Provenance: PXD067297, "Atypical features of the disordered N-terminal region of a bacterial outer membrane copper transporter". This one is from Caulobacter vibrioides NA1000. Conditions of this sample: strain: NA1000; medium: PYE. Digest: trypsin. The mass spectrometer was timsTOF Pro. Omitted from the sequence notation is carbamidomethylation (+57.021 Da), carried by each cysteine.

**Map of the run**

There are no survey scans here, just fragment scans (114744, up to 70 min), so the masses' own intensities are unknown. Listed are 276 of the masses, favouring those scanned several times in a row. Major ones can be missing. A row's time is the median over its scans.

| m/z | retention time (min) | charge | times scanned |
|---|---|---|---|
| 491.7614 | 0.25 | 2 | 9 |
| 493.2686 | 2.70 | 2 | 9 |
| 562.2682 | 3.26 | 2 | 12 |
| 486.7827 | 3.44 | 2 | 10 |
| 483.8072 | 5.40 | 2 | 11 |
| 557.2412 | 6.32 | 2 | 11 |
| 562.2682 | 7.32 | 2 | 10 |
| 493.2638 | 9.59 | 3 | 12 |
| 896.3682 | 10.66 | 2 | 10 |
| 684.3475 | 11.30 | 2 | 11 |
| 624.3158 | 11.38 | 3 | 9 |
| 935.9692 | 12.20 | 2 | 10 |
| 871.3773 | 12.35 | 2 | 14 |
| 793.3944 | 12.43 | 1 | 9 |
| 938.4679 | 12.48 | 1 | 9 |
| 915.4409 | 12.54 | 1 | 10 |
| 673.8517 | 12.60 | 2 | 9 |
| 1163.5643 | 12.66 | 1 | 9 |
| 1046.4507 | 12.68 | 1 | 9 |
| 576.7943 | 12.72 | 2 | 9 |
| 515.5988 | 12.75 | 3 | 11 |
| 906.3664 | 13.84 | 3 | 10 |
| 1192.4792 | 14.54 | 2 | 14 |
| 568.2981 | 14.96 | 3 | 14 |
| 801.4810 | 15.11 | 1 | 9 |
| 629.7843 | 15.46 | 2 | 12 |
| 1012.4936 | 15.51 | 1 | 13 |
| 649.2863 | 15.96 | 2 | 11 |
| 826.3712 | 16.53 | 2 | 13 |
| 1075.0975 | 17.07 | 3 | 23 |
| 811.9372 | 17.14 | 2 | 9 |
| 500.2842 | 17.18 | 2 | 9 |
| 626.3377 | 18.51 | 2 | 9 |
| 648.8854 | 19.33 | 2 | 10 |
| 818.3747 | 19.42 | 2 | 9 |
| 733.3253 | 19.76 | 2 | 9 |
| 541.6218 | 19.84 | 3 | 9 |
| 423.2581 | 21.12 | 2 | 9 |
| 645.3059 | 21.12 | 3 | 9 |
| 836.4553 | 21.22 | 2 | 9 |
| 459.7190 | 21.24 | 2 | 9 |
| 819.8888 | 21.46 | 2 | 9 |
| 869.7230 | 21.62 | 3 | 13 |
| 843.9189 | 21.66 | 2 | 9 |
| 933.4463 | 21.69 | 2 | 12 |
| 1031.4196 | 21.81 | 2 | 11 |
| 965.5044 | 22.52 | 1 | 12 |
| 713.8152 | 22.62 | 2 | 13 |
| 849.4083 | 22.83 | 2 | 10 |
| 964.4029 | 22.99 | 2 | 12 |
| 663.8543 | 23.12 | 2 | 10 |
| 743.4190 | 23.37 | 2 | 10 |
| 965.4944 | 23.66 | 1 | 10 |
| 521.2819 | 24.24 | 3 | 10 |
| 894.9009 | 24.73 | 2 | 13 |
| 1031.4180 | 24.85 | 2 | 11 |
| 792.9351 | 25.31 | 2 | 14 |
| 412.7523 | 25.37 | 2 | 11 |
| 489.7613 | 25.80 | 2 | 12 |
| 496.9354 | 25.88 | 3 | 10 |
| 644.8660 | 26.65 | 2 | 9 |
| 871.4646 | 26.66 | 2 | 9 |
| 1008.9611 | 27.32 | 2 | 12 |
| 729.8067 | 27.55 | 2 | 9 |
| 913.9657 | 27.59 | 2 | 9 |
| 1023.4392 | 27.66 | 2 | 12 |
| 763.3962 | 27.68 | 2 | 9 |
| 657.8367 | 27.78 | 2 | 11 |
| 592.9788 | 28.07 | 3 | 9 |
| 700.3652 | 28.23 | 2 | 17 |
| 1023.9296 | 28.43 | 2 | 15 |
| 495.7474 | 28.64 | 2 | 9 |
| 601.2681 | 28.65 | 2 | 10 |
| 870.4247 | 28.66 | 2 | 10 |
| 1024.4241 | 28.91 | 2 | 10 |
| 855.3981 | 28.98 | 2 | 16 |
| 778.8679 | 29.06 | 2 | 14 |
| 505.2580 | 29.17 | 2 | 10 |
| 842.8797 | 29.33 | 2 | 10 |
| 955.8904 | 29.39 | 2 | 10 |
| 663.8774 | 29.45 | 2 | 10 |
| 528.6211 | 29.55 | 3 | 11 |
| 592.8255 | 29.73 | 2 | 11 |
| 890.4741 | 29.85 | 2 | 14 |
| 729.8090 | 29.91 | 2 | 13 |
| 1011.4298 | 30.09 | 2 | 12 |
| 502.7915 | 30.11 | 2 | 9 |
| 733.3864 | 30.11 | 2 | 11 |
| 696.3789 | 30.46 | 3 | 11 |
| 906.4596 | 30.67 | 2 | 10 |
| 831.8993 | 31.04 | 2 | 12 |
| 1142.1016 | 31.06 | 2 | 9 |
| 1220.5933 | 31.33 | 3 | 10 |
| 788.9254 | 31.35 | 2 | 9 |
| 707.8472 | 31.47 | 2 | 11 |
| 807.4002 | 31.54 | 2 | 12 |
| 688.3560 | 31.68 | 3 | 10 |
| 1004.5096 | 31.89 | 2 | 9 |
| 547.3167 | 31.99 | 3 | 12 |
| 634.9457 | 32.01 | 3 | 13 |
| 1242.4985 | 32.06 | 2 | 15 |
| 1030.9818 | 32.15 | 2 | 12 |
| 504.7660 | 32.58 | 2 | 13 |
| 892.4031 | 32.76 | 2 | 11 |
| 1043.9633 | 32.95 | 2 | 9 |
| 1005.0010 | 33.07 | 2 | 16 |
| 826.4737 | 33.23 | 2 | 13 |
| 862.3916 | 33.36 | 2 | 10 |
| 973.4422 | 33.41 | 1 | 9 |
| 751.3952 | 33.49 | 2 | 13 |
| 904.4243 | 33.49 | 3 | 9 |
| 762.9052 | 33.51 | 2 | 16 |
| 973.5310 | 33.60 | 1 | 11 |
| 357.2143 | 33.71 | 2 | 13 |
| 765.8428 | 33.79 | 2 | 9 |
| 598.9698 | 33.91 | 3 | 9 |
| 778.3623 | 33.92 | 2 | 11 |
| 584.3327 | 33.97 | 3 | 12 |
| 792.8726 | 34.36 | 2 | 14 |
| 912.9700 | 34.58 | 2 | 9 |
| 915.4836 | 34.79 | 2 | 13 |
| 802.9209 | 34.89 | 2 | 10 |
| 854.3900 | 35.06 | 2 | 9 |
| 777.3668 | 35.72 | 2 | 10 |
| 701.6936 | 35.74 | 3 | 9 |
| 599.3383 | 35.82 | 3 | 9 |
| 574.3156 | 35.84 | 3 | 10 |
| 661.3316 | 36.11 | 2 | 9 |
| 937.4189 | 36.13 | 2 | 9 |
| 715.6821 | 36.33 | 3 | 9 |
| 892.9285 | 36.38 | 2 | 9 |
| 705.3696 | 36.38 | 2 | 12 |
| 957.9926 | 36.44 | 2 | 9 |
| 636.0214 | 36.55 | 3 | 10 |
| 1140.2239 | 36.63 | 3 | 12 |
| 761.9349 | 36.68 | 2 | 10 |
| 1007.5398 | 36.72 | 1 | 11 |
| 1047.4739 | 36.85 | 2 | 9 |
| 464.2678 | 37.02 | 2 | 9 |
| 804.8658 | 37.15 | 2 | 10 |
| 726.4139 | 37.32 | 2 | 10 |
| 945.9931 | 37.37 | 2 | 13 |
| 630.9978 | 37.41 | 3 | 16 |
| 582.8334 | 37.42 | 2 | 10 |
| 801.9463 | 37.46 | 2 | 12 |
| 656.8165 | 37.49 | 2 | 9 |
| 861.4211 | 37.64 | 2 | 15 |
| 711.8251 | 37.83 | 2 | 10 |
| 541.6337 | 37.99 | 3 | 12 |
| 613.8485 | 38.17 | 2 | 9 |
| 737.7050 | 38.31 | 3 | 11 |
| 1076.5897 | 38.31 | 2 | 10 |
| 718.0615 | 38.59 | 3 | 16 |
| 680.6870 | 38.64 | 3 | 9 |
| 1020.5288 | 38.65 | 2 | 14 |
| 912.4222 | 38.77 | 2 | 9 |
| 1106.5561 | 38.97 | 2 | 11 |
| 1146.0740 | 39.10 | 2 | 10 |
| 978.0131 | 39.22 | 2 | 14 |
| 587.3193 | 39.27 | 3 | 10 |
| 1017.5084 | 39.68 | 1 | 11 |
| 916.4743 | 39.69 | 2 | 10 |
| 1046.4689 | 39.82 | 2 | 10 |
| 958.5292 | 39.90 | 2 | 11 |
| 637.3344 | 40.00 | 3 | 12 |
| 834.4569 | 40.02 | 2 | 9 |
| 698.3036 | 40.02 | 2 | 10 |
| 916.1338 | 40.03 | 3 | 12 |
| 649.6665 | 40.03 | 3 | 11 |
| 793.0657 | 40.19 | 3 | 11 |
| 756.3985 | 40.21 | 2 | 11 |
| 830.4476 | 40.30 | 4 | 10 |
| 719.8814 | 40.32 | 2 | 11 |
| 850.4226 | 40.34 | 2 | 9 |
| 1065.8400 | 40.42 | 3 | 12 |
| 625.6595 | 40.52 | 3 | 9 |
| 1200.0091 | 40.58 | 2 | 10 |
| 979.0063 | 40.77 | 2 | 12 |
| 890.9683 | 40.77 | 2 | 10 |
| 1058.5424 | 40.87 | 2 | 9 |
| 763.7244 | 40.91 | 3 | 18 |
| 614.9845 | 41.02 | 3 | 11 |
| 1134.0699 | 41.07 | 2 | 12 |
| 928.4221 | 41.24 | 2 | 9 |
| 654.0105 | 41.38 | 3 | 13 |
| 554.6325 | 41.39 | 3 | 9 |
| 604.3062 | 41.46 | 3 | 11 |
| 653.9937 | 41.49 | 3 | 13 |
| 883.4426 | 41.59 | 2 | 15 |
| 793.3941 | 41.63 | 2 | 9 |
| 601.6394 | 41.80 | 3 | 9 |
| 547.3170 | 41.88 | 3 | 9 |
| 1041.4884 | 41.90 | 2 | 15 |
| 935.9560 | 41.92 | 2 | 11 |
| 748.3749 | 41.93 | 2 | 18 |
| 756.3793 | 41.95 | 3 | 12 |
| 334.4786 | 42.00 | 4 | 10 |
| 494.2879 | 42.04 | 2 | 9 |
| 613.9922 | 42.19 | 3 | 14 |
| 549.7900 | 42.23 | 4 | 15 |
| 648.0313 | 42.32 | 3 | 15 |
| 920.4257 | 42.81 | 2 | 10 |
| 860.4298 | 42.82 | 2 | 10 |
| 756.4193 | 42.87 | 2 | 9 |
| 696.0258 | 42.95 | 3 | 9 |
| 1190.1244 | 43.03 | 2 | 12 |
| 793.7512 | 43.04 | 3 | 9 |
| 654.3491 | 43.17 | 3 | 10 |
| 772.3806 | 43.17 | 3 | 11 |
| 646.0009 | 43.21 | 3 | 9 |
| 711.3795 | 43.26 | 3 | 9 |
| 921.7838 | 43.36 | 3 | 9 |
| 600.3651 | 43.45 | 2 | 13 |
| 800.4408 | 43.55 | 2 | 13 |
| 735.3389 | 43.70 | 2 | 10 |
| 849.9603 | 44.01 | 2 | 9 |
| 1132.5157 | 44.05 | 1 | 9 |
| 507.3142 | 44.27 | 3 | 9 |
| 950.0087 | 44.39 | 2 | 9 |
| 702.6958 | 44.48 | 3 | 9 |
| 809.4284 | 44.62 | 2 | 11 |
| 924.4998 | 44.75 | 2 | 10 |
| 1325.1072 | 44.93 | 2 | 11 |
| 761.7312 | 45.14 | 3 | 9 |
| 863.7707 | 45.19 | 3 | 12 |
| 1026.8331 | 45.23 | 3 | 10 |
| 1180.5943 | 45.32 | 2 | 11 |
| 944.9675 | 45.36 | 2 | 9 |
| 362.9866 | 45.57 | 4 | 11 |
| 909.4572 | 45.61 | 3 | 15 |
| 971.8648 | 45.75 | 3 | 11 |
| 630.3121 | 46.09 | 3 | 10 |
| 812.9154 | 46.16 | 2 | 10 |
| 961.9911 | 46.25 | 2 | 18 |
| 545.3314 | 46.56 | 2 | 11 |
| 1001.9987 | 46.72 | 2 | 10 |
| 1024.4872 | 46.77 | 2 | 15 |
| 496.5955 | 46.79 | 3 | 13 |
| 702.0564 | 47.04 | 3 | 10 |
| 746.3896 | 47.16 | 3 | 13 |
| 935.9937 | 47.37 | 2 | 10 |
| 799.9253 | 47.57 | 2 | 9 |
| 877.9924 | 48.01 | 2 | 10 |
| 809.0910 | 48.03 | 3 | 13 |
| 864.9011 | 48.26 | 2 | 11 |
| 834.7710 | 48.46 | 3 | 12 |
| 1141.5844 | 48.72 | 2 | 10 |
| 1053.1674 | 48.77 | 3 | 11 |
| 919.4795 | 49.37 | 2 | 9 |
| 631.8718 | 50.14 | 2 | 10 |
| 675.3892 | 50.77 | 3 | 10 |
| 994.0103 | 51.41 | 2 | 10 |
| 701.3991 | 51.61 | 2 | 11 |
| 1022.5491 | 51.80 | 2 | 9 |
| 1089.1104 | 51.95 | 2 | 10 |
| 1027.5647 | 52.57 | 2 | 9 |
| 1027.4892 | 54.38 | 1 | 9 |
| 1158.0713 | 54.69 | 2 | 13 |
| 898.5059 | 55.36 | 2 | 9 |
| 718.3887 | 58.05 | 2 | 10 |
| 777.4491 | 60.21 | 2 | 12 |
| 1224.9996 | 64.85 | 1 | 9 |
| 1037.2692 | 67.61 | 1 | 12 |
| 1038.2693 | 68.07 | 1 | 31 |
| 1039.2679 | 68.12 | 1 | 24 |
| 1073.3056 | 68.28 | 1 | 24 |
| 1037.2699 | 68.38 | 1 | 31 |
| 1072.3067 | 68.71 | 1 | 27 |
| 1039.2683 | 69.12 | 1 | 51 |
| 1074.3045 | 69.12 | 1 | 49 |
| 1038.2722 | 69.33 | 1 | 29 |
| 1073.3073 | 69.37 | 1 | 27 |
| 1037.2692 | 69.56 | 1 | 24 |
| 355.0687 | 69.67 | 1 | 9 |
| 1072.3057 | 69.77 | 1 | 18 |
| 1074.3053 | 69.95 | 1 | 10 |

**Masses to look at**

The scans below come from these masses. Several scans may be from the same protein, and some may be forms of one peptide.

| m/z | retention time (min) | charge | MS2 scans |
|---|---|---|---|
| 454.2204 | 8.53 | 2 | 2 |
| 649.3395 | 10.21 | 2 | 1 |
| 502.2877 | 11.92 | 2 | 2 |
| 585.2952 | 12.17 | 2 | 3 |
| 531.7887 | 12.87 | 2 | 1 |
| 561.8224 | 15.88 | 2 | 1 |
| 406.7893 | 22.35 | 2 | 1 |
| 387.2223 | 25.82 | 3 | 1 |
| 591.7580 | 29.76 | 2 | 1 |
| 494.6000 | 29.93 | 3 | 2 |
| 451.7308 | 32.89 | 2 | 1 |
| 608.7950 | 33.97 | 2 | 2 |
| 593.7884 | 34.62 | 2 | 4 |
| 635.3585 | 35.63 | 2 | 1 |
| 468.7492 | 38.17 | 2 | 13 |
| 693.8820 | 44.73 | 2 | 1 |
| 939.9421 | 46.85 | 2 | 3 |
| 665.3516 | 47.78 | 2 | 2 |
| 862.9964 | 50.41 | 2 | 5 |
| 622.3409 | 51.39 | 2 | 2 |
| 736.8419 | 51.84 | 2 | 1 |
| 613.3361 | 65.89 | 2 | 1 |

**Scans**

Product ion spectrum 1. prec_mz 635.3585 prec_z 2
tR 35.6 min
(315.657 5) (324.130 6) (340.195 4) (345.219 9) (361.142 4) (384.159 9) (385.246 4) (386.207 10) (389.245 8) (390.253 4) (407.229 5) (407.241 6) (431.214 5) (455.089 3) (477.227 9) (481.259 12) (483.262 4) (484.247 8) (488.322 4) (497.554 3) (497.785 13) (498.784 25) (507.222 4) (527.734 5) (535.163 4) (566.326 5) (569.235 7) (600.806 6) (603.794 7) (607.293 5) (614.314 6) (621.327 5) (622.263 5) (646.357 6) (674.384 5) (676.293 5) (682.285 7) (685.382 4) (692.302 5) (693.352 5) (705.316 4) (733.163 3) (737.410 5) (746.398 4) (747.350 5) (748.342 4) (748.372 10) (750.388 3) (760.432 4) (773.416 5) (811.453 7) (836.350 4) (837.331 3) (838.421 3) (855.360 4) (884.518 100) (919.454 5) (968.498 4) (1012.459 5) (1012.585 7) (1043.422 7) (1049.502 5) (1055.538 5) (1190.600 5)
Best hit: SVAQPIADVITR (firm)
Protein: ATP synthase gamma chain (atpG, B8H5I1)
Fragment assignments: 386.21 is b4, 389.25 is y3, 483.26 is b5, 488.32 is y4, 497.79 is y9-H2O²⁺, 674.38 is y6, 884.52 is y8, 1012.59 is y9

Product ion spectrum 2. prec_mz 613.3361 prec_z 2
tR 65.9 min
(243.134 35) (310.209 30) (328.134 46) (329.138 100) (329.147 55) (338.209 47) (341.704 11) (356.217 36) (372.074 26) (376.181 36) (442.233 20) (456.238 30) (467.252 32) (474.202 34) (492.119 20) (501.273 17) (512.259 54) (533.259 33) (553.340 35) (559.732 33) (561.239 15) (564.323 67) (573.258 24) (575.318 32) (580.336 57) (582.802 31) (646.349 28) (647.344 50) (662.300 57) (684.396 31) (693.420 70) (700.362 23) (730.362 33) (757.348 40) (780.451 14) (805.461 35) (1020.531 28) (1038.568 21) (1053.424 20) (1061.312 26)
Best hit: ELIE[Dehydrated]IISGAEAV (good)
Protein: ATP synthase gamma chain (atpG, B8H5I1)
Fragment assignments: 243.13 is b2, 329.15 is int. GAEA, 338.21 is b3-H2O, 356.22 is b3, 467.25 is b4, 533.26 is y6, 580.34 is b5, 646.35 is y7, 693.42 is b6, 780.45 is b7

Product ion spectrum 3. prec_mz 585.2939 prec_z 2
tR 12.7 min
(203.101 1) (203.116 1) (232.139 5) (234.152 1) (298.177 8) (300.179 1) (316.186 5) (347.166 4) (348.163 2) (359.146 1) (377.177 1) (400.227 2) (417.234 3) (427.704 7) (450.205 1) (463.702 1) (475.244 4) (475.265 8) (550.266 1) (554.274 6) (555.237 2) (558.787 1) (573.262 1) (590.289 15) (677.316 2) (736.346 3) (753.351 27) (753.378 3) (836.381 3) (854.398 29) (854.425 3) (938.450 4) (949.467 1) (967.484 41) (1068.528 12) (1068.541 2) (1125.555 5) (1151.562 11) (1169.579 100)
Best hit: TTLTYDKDGR (firm)
Protein: AcrR-family transcriptional regulator (CCNA_03453, A0A0H3CD48)
Fragment assignments: 203.10 is b2, 232.14 is y2, 298.18 is b3-H2O, 316.19 is b3, 347.17 is y3, 377.18 is y6²⁺, 417.23 is b4, 427.70 is y7²⁺, 475.24 is y8-H2O²⁺, 475.27 is y4, 573.26 is y5-NH3, 590.29 is y5, 677.32 is b6-H2O, 753.35 is y6, 836.38 is y7-H2O, 854.40 is y7, 938.45 is b8, 949.47 is y8-H2O, 967.48 is y8, 1068.53 is y9, 1169.58 is precursor

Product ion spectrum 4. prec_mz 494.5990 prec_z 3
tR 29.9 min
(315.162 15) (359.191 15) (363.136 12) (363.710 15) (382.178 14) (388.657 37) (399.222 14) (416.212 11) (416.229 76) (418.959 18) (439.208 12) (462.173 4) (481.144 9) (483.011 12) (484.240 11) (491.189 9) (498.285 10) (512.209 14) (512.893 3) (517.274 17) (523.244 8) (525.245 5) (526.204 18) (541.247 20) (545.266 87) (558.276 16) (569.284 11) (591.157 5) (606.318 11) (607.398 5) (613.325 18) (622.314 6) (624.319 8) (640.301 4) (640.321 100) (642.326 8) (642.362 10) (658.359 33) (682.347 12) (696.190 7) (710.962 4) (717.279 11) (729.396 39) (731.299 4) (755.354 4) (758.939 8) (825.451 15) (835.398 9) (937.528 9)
Best hit: FGHAAGVIALEGPSR (good)
Protein: DUF484 domain-containing protein (CCNA_00350, A0A0H3C6L2)
Fragment assignments: 416.23 is y4, 523.24 is b6-H2O, 541.25 is b6, 545.27 is y5, 622.31 is b7-H2O, 640.32 is b7, 658.36 is y6, 729.40 is y7, 825.45 is y8-NH3, 937.53 is b10

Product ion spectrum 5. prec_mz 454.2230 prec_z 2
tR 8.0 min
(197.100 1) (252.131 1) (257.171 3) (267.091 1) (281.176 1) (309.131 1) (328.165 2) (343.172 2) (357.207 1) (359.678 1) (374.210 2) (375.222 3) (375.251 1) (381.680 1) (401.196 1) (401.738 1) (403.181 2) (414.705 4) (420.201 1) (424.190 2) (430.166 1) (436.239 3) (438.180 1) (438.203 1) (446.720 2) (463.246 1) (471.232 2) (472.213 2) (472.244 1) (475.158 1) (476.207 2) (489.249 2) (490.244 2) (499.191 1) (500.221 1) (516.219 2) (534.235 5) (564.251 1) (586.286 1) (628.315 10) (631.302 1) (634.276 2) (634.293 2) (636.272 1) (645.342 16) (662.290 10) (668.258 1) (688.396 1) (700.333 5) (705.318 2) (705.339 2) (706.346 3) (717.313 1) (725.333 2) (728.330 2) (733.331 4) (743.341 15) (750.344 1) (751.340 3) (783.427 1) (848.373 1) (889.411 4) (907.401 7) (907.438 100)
Best hit: FDRDGAAR (firm)
Protein: Ubiquinone biosynthesis O-methyltransferase (ubiG, B8H209)
Fragment assignments: 374.21 is y4, 401.20 is b3-H2O, 471.23 is y5-H2O, 472.21 is y5-NH3, 489.25 is y5, 516.22 is b4-H2O, 534.24 is b4, 628.32 is y6-NH3, 634.29 is a6, 645.34 is y6, 662.29 is b6, 705.34 is a7, 733.33 is b7, 743.34 is y7-NH3, 907.44 is precursor

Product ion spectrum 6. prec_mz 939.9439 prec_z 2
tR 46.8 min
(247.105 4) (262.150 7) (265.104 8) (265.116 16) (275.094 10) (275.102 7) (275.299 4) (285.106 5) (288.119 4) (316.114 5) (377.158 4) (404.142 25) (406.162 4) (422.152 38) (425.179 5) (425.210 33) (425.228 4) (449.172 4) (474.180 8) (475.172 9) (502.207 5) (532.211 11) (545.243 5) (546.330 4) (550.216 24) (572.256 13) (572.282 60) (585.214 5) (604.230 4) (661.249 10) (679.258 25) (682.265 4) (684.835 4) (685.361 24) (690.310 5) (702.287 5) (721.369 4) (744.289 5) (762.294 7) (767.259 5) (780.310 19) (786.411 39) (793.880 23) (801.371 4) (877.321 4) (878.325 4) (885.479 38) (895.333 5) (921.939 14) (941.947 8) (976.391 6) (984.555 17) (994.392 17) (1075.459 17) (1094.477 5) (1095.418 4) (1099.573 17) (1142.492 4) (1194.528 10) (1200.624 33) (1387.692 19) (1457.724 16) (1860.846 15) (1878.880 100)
Best hit: EYEAGETDVVTLFYSR (firm)
Protein: ATP synthase gamma chain (atpG, B8H5I1)
Fragment assignments: 262.15 is y2, 265.12 is a2, 275.10 is b2-H2O, 288.12 is int. GET, 404.14 is b3-H2O, 422.15 is b3, 425.21 is y3, 532.21 is b5-H2O, 550.22 is b5, 572.28 is y4, 661.25 is b6-H2O, 679.26 is b6, 684.84 is y12-H2O²⁺, 685.36 is y5, 762.29 is b7-H2O, 780.31 is b7, 786.41 is y6, 793.88 is y14²⁺, 877.32 is b8-H2O, 885.48 is y7, 895.33 is b8, 976.39 is b9-H2O, 984.56 is y8, 994.39 is b9, 1075.46 is b10-H2O, 1099.57 is y9, 1194.53 is b11, 1200.62 is y10, 1457.72 is y13, 1878.88 is precursor

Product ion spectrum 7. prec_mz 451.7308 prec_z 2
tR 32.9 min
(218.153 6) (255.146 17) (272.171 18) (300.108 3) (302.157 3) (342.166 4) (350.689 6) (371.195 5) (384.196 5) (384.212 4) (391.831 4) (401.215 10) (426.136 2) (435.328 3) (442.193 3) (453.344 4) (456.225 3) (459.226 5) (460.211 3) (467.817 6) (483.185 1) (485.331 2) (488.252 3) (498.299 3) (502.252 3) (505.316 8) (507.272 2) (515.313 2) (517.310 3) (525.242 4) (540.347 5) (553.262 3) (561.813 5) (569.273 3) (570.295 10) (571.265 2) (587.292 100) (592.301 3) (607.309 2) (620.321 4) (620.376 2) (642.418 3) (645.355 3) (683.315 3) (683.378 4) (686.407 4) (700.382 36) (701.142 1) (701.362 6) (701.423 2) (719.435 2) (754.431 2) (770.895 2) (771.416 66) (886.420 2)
Best hit: MAIWEPR (firm)
Protein: DUF484 domain-containing protein (CCNA_00350, A0A0H3C6L2)
Fragment assignments: 255.15 is y2-NH3, 272.17 is y2, 350.69 is y5²⁺, 401.22 is y3, 502.25 is b4, 569.27 is y4-H2O, 587.29 is y4, 700.38 is y5, 771.42 is y6

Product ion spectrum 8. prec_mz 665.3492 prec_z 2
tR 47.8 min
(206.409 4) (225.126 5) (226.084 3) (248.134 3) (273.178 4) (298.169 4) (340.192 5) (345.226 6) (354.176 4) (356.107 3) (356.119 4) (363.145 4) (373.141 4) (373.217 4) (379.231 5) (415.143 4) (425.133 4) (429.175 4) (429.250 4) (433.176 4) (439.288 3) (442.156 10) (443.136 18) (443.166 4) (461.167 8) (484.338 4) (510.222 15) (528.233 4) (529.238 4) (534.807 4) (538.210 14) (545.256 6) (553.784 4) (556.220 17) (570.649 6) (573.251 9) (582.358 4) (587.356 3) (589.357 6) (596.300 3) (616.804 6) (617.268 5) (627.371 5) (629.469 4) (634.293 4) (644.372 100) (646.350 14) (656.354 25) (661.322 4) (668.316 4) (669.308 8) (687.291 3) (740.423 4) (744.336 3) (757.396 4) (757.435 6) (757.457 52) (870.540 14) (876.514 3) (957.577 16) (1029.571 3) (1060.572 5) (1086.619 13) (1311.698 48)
Best hit: QDESLLGELGLR (good)
Protein: DUF484 domain-containing protein (CCNA_00350, A0A0H3C6L2)
Fragment assignments: 226.08 is b2-H2O, 345.23 is y3, 356.11 is b3-NH3, 373.14 is b3, 379.23 is y7²⁺, 442.16 is b4-H2O, 443.14 is b4-NH3, 534.81 is y10-H2O²⁺, 545.26 is a5, 556.22 is b5-NH3, 573.25 is b5, 587.36 is y5, 644.37 is y6, 656.35 is precursor-H2O²⁺, 668.32 is b6-H2O, 669.31 is b6-NH3, 740.42 is y7-NH3, 757.46 is y7, 870.54 is y8, 957.58 is y9, 1086.62 is y10

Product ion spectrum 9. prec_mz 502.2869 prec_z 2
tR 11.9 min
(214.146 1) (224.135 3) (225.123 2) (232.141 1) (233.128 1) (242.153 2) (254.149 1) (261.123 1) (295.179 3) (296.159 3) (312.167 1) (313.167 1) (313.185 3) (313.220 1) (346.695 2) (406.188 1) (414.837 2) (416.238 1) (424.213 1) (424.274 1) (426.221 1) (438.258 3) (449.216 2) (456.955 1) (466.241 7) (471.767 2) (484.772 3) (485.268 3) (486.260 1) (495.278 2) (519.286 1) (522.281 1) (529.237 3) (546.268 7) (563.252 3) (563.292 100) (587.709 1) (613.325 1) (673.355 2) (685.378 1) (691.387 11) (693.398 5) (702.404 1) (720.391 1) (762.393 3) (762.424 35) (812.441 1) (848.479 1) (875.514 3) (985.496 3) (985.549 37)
Best hit: QLAKPYAGR (firm)
Protein: ATP synthase gamma chain (atpG, B8H5I1)
Fragment assignments: 224.14 is b2-H2O, 225.12 is b2-NH3, 232.14 is y2, 233.13 is int. PY-CO, 242.15 is b2, 261.12 is int. PY, 295.18 is b3-H2O, 296.16 is b3-NH3, 313.19 is b3, 438.26 is y8²⁺, 449.22 is y4-NH3, 466.24 is y4, 546.27 is y5-NH3, 563.29 is y5, 691.39 is y6, 762.42 is y7, 812.44 is b8-NH3, 875.51 is y8

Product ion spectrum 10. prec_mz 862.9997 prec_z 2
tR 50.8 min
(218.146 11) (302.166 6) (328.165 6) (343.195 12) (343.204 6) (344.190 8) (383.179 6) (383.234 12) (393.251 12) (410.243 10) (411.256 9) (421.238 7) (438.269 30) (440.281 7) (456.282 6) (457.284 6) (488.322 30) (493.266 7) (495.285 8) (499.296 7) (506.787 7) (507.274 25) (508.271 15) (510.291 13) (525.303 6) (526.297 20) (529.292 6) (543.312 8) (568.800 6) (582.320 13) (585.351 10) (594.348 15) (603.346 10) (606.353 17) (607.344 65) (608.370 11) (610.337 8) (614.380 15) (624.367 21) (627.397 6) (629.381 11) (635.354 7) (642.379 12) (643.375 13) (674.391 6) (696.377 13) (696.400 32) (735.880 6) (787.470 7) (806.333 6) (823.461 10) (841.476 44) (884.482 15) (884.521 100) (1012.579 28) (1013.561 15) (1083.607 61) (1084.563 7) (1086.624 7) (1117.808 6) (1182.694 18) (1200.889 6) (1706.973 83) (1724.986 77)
Compared with scan 1, the neutral mass is about 455.28 Da heavier. Shared peaks include scan 1's y4, y6, y8 and y9. Shifted by that mass: scan 1's b4 to 841.48 (b8 here).
Best hit: QLTLSVAQPIADVITR (firm)
Protein: ATP synthase gamma chain (atpG, B8H5I1)
Fragment assignments: 343.20 is b3, 438.27 is b4-H2O, 456.28 is b4, 488.32 is y4, 506.79 is y9²⁺, 525.30 is b5-H2O, 526.30 is b5-NH3, 543.31 is b5, 603.35 is y5, 624.37 is b6-H2O, 635.35 is y12²⁺, 642.38 is b6, 674.39 is y6, 696.40 is b7-NH3, 787.47 is y7, 823.46 is b8-H2O, 841.48 is b8, 884.52 is y8, 1012.58 is y9, 1083.61 is y10, 1182.69 is y11, 1724.99 is precursor

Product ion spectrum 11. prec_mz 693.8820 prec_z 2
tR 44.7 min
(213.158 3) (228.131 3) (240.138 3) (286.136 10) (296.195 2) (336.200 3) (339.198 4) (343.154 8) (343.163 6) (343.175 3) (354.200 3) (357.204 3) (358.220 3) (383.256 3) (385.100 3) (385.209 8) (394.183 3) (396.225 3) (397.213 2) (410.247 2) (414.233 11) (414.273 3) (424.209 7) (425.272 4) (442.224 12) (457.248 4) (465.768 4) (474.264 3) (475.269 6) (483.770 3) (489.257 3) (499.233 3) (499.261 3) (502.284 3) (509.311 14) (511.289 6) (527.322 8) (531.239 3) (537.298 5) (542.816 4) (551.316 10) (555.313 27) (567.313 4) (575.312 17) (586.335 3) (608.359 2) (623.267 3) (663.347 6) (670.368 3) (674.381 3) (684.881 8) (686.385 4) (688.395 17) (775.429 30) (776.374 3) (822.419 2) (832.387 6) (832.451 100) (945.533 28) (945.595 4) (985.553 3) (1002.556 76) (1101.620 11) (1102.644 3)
Best hit: GDLVGLGSLTLEGR (firm)
Protein: PDZ domain family protein (CCNA_00150, A0A0H3C2W3)
Fragment assignments: 213.16 is int. LV, 228.13 is int. GLG, 286.14 is b3, 343.18 is y3-H2O, 385.21 is b4, 414.23 is a5, 442.22 is b5, 474.26 is y4, 537.30 is b6-H2O, 551.32 is y11²⁺, 555.31 is b6, 575.31 is y5, 684.88 is precursor-H2O²⁺, 688.40 is y6, 775.43 is y7, 832.45 is y8, 945.53 is y9, 1002.56 is y10, 1101.62 is y11

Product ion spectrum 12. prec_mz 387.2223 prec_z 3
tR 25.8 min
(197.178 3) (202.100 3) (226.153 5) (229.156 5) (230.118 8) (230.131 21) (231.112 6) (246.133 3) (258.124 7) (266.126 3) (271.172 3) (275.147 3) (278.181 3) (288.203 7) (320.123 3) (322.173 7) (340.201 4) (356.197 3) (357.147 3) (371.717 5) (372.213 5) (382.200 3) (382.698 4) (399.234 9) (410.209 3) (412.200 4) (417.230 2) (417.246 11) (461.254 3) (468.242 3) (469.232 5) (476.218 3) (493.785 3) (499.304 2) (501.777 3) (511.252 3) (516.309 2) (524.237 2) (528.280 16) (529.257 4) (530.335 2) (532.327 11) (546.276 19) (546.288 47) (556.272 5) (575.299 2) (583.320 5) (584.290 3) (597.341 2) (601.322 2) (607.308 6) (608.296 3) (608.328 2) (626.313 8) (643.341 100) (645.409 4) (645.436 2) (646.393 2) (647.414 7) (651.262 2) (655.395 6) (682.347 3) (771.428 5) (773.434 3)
Best hit: QFLKPEELR (firm)
Protein: Ubiquinone biosynthesis O-methyltransferase (ubiG, B8H209)
Fragment assignments: 226.15 is int. KP, 258.12 is b2-H2O, 271.17 is y2-NH3, 288.20 is y2, 322.17 is y5²⁺, 372.21 is b6²⁺, 399.23 is y3-H2O, 417.25 is y3, 469.23 is int. PEEL, 499.30 is b4-H2O, 528.28 is y4-H2O, 529.26 is y4-NH3, 546.29 is y4, 597.34 is b5-NH3, 626.31 is y5-NH3, 643.34 is y5, 771.43 is y6

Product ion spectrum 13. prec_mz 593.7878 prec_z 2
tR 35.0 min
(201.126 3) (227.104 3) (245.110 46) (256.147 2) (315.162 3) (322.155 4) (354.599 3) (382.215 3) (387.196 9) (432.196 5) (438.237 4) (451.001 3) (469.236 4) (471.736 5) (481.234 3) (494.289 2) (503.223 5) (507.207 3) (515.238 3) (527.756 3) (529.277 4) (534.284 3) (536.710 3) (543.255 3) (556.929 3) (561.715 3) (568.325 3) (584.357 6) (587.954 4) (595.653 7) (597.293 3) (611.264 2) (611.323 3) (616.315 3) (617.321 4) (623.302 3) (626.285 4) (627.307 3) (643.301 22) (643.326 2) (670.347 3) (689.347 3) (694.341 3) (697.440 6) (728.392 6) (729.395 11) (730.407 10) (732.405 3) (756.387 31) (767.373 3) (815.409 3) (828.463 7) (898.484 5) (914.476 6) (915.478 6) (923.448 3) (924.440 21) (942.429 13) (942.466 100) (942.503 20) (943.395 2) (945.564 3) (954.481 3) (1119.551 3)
Best hit: KGDVQDLWPE (good)
Protein: AcrR-family transcriptional regulator (CCNA_03453, A0A0H3CD48)
Fragment assignments: 227.10 is y2-H2O, 245.11 is y2, 322.16 is b6²⁺, 471.74 is b8²⁺, 543.26 is int. QDLW, 643.30 is b6, 728.39 is a7, 756.39 is b7, 914.48 is a8, 915.48 is a8+i, 942.47 is b8

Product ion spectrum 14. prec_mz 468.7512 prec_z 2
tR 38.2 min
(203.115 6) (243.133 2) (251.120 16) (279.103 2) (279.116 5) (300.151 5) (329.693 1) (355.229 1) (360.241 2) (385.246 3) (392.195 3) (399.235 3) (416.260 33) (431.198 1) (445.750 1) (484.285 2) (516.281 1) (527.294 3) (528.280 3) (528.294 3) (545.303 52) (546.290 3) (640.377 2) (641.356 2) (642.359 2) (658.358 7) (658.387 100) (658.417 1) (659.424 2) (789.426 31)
Best hit: FMLEGLAR (firm)
Protein: AcrR-family transcriptional regulator (CCNA_03453, A0A0H3CD48)
Fragment assignments: 243.13 is int. LE, 251.12 is a2, 279.12 is b2, 329.69 is y6²⁺, 392.20 is b3, 399.24 is y4-NH3, 416.26 is y4, 431.20 is int. MLEG, 527.29 is y5-H2O, 528.28 is y5-NH3, 545.30 is y5, 640.38 is y6-H2O, 641.36 is y6-NH3, 658.39 is y6, 789.43 is y7

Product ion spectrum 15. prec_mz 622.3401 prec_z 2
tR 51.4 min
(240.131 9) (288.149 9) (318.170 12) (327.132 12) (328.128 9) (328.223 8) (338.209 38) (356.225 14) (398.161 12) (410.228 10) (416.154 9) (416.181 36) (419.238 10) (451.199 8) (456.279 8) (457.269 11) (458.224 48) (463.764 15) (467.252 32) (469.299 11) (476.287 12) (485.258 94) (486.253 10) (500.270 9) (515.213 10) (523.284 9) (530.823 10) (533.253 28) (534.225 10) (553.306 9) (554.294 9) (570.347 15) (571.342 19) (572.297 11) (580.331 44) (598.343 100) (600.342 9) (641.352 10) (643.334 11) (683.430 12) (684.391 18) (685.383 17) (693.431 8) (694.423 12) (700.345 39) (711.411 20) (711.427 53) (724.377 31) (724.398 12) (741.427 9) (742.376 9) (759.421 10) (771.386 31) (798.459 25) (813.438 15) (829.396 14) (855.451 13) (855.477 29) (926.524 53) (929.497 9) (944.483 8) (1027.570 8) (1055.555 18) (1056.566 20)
Against scan 2, this peptide measures about 18.01 Da heavier. Shared peaks include that scan's y6. Shifted by that mass: that scan's b4 to 485.26, b5 to 598.34, b6 to 711.43, b7 to 798.46.
Best hit: ELIEIISGAEAV (firm)
Protein: ATP synthase gamma chain (atpG, B8H5I1)
Fragment assignments: 318.17 is y3, 328.22 is a3, 338.21 is b3-H2O, 467.25 is b4-H2O, 469.30 is int. LIEI, 485.26 is b4, 533.25 is y6, 570.35 is a5, 580.33 is b5-H2O, 598.34 is b5, 683.43 is a6, 711.43 is b6, 759.42 is y8, 798.46 is b7, 855.48 is b8, 926.52 is b9, 1027.57 is a10, 1055.56 is b10, 1056.57 is b10+i

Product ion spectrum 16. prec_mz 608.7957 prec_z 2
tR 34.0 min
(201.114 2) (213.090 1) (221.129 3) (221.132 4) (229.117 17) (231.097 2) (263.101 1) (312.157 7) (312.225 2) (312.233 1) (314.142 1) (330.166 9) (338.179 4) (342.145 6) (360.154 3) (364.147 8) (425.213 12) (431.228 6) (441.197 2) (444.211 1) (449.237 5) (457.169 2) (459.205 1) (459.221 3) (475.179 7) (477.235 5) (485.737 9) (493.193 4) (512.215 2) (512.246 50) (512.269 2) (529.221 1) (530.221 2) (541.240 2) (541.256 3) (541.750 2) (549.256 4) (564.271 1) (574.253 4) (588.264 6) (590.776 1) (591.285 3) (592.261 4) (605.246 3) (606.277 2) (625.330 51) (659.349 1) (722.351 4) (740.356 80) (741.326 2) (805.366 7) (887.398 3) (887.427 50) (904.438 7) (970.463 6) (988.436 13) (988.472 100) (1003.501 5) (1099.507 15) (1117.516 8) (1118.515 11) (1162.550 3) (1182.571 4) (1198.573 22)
Best hit: VETFDLSSYR (firm)
Protein: ATP synthase gamma chain (atpG, B8H5I1)
Fragment assignments: 229.12 is b2, 231.10 is int. ET, 263.10 is int. FD, 312.16 is b3-H2O, 330.17 is b3, 338.18 is y2, 364.15 is int. TFD, 425.21 is y3, 444.21 is y7²⁺, 449.24 is a4, 459.22 is b4-H2O, 477.24 is b4, 485.74 is y8-H2O²⁺, 493.19 is int. ETFD, 512.25 is y4, 574.25 is b5-H2O, 592.26 is b5, 625.33 is y5, 722.35 is y6-H2O, 740.36 is y6, 887.43 is y7, 970.46 is y8-H2O, 988.47 is y8, 1099.51 is y9-H2O, 1117.52 is y9, 1118.52 is y9+i

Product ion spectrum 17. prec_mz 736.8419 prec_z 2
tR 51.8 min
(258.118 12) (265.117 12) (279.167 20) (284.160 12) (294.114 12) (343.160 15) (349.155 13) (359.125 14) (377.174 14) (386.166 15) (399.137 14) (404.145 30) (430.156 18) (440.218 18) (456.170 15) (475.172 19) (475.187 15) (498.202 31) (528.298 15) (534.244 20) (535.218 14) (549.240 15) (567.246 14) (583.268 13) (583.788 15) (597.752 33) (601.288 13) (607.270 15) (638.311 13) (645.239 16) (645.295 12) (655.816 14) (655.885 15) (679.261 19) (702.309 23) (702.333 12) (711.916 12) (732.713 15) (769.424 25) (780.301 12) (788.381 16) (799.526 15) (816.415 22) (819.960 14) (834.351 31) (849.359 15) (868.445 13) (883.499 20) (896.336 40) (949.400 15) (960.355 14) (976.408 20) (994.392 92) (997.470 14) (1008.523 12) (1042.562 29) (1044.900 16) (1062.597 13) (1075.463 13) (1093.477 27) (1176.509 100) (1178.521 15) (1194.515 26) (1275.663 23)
Against scan 6, this peptide measures about 406.20 Da lighter. The peaks in common include that scan's b6, b7, b9 and b11.
Best hit: EYEAGETDVVTLF (fair)
Protein: ATP synthase gamma chain (atpG, B8H5I1), if the peptide is right
Fragment assignments: 265.12 is a2, 279.17 is y2, 404.15 is b3-H2O, 475.19 is b4-H2O, 679.26 is b6, 780.30 is b7, 976.41 is b9-H2O, 994.39 is b9, 1075.46 is b10-H2O, 1093.48 is b10, 1176.51 is b11-H2O, 1194.52 is b11

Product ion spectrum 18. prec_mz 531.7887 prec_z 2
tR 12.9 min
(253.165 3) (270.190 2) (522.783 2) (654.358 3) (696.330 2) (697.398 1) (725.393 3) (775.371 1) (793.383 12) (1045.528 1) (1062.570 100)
Best hit: LRPSAEAYR (firm)
Protein: PDZ domain family protein (CCNA_00150, A0A0H3C2W3)
Fragment assignments: 253.17 is b2-NH3, 270.19 is b2, 522.78 is precursor-H2O²⁺, 654.36 is b6, 696.33 is y6, 697.40 is a7, 725.39 is b7, 775.37 is y7-H2O, 793.38 is y7, 1062.57 is precursor

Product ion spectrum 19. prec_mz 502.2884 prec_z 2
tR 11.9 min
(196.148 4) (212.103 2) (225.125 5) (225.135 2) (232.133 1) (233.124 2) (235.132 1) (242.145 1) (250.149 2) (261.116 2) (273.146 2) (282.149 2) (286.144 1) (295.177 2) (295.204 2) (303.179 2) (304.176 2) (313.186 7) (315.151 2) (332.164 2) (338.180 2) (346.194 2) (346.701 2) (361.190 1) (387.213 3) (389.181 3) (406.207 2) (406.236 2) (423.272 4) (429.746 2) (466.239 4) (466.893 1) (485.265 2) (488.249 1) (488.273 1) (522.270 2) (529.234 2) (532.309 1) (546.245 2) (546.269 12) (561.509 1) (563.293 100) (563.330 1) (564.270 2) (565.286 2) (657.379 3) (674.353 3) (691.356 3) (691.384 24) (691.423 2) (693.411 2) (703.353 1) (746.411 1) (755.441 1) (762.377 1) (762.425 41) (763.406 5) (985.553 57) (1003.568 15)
Same precursor as scan 9 and at about the same time. Shared peaks include that scan's b3, y4, y5, y6 and y7.
Best hit: QLAKPYAGR (firm)
Protein: ATP synthase gamma chain (atpG, B8H5I1)
Fragment assignments: 225.13 is b2-NH3, 282.15 is y5²⁺, 295.18 is b3-H2O, 303.18 is y3, 313.19 is b3, 346.19 is y6²⁺, 389.18 is int. PYAG, 423.27 is b4-H2O, 429.75 is y8-NH3²⁺, 466.24 is y4, 546.27 is y5-NH3, 563.29 is y5, 674.35 is y6-NH3, 691.38 is y6, 762.43 is y7, 1003.57 is precursor

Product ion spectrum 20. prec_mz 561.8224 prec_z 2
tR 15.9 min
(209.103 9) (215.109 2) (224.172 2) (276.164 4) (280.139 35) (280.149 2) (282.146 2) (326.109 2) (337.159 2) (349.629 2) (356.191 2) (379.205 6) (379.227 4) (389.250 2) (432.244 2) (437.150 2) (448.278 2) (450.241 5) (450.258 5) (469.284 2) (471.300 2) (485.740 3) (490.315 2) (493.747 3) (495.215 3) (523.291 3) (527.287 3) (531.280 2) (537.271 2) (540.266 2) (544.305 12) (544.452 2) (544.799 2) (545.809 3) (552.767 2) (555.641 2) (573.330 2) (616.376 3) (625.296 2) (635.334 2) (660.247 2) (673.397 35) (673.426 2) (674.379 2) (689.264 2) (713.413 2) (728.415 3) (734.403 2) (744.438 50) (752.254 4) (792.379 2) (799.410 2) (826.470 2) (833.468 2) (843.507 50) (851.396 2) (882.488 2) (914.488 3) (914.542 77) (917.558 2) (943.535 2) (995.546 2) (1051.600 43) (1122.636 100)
Best hit: AHAVAGQVLTR (firm)
Protein: PDZ domain family protein (CCNA_00150, A0A0H3C2W3)
Fragment assignments: 209.10 is b2, 276.16 is y2, 280.14 is b3, 356.19 is int. VAGQ, 379.21 is b4, 389.25 is y3, 450.24 is b5, 471.30 is y4-NH3, 616.38 is y5, 635.33 is b7, 673.40 is y6, 734.40 is b8, 744.44 is y7, 826.47 is y8-NH3, 843.51 is y8, 914.54 is y9, 1051.60 is y10, 1122.64 is precursor

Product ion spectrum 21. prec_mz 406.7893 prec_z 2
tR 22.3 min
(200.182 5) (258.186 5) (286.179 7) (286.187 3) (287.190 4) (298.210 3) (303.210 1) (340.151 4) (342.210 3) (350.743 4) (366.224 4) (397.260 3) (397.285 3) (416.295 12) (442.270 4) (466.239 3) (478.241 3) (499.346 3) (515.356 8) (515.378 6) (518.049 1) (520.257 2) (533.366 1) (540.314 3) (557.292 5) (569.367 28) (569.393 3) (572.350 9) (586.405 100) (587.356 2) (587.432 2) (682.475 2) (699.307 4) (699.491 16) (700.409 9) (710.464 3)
Best hit: LLAVIKR (firm)
Protein: AcrR-family transcriptional regulator (CCNA_03453, A0A0H3CD48)
Fragment assignments: 258.19 is y4²⁺, 286.19 is y2-NH3, 298.21 is b3, 303.21 is y2, 397.29 is b4, 416.30 is y3, 515.36 is y4, 569.37 is y5-NH3, 586.41 is y5, 699.49 is y6

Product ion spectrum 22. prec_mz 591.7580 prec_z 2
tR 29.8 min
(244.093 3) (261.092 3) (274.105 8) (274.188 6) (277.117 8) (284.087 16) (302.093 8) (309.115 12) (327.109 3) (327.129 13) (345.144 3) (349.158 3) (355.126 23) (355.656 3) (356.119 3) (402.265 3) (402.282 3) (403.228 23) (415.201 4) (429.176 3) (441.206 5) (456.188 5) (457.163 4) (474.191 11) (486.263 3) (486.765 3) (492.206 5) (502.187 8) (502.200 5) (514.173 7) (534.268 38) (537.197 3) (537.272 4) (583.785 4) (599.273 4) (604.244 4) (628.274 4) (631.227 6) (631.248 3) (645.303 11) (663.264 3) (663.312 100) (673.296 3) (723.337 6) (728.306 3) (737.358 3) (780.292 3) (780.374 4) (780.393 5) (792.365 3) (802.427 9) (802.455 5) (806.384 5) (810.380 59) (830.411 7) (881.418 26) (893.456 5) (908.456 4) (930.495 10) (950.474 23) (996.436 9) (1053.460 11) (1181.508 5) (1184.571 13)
Best hit: EGDAFEMEVR (firm)
Protein: PDZ domain family protein (CCNA_00150, A0A0H3C2W3)
Fragment assignments: 244.09 is int. GDA, 274.11 is a3, 274.19 is y2, 277.12 is int. FE, 284.09 is b3-H2O, 302.09 is b3, 355.13 is b4-H2O, 403.23 is y3, 441.21 is y7²⁺, 502.20 is b5-H2O, 534.27 is y4, 537.20 is int. FEME, 631.23 is b6-H2O, 645.30 is y5-H2O, 663.31 is y5, 780.29 is b7, 792.37 is y6-H2O, 810.38 is y6, 881.42 is y7, 996.44 is y8, 1053.46 is y9

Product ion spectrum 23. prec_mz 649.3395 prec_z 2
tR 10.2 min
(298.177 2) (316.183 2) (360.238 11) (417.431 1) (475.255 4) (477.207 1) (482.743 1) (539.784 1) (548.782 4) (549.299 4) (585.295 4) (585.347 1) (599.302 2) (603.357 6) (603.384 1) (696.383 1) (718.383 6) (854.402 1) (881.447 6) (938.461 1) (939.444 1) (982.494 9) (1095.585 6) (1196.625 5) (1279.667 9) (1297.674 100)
Relative to scan 3, the neutral mass is about 128.09 Da heavier. Recurring here: scan 3's b3 and b8. Shifted by that mass: scan 3's y2 to 360.24 (y3 here), y3 to 475.26 (y4 here), y4 to 603.36 (y5 here), y5 to 718.38 (y6 here), y6 to 881.45 (y7 here).
Best hit: TTLTYDKDGRK (firm)
Protein: AcrR-family transcriptional regulator (CCNA_03453, A0A0H3CD48)
Fragment assignments: 298.18 is b3-H2O, 316.18 is b3, 360.24 is y3, 475.26 is y4, 482.74 is y8-H2O²⁺, 539.78 is y9-NH3²⁺, 585.35 is y5-H2O, 603.36 is y5, 718.38 is y6, 881.45 is y7, 938.46 is b8, 982.49 is y8, 1095.59 is y9, 1196.63 is y10, 1297.67 is precursor

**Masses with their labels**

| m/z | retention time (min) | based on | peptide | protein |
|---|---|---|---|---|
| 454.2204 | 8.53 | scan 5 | FDRDGAAR | ubiG |
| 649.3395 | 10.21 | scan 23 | TTLTYDKDGRK | AcrR-family transcriptional regulator (A0A0H3CD48) |
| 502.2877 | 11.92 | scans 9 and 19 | QLAKPYAGR | atpG |
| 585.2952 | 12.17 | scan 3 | TTLTYDKDGR | AcrR-family transcriptional regulator (A0A0H3CD48) |
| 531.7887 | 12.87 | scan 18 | LRPSAEAYR | PDZ domain family protein (A0A0H3C2W3) |
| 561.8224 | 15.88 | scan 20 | AHAVAGQVLTR | PDZ domain family protein (A0A0H3C2W3) |
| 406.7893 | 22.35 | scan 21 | LLAVIKR | AcrR-family transcriptional regulator (A0A0H3CD48) |
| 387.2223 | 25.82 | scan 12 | QFLKPEELR | ubiG |
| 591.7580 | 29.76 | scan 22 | EGDAFEMEVR | PDZ domain family protein (A0A0H3C2W3) |
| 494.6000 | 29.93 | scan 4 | FGHAAGVIALEGPSR | DUF484 domain-containing protein (A0A0H3C6L2) |
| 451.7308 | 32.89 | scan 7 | MAIWEPR | DUF484 domain-containing protein (A0A0H3C6L2) |
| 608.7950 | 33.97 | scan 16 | VETFDLSSYR | atpG |
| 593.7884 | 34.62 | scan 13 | KGDVQDLWPE | AcrR-family transcriptional regulator (A0A0H3CD48) |
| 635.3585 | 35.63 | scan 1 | SVAQPIADVITR | atpG |
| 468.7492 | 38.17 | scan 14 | FMLEGLAR | AcrR-family transcriptional regulator (A0A0H3CD48) |
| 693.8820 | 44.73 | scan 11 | GDLVGLGSLTLEGR | PDZ domain family protein (A0A0H3C2W3) |
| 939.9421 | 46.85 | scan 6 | EYEAGETDVVTLFYSR | atpG |
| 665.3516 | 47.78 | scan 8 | QDESLLGELGLR | DUF484 domain-containing protein (A0A0H3C6L2) |
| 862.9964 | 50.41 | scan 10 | QLTLSVAQPIADVITR | atpG |
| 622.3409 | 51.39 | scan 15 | ELIEIISGAEAV | atpG |
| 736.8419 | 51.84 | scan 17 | EYEAGETDVVTLF (uncertain) | atpG, if the peptide is right |
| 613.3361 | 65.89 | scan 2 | ELIE[Dehydrated]IISGAEAV | atpG |

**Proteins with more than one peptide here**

- Scans 1, 2, 6, 9, 10, 15, 16 and 19: 6 peptides of ATP synthase gamma chain (atpG, B8H5I1). These scans cover residues 127-135, 137-178 and 280-291 of its 291 residues. Scan 17 may belong here too.
- Scans 3, 13, 14, 21 and 23: 5 peptides of AcrR-family transcriptional regulator (CCNA_03453, A0A0H3CD48). These scans cover residues 165-183, 186-192 and 200-209 of its 209 residues.
- Scans 4, 7 and 8: 3 peptides of DUF484 domain-containing protein (CCNA_00350, A0A0H3C6L2). These scans cover residues 31-42, 115-129 and 179-185 of its 226 residues.
- Scans 5 and 12: 2 peptides of Ubiquinone biosynthesis O-methyltransferase (ubiG, B8H209). These scans cover residues 57-64 and 202-210 of its 252 residues.
- Scans 11, 18, 20 and 22: 4 peptides of PDZ domain family protein (CCNA_00150, A0A0H3C2W3). These scans cover residues 14-22, 139-149, 183-196 and 302-311 of its 325 residues.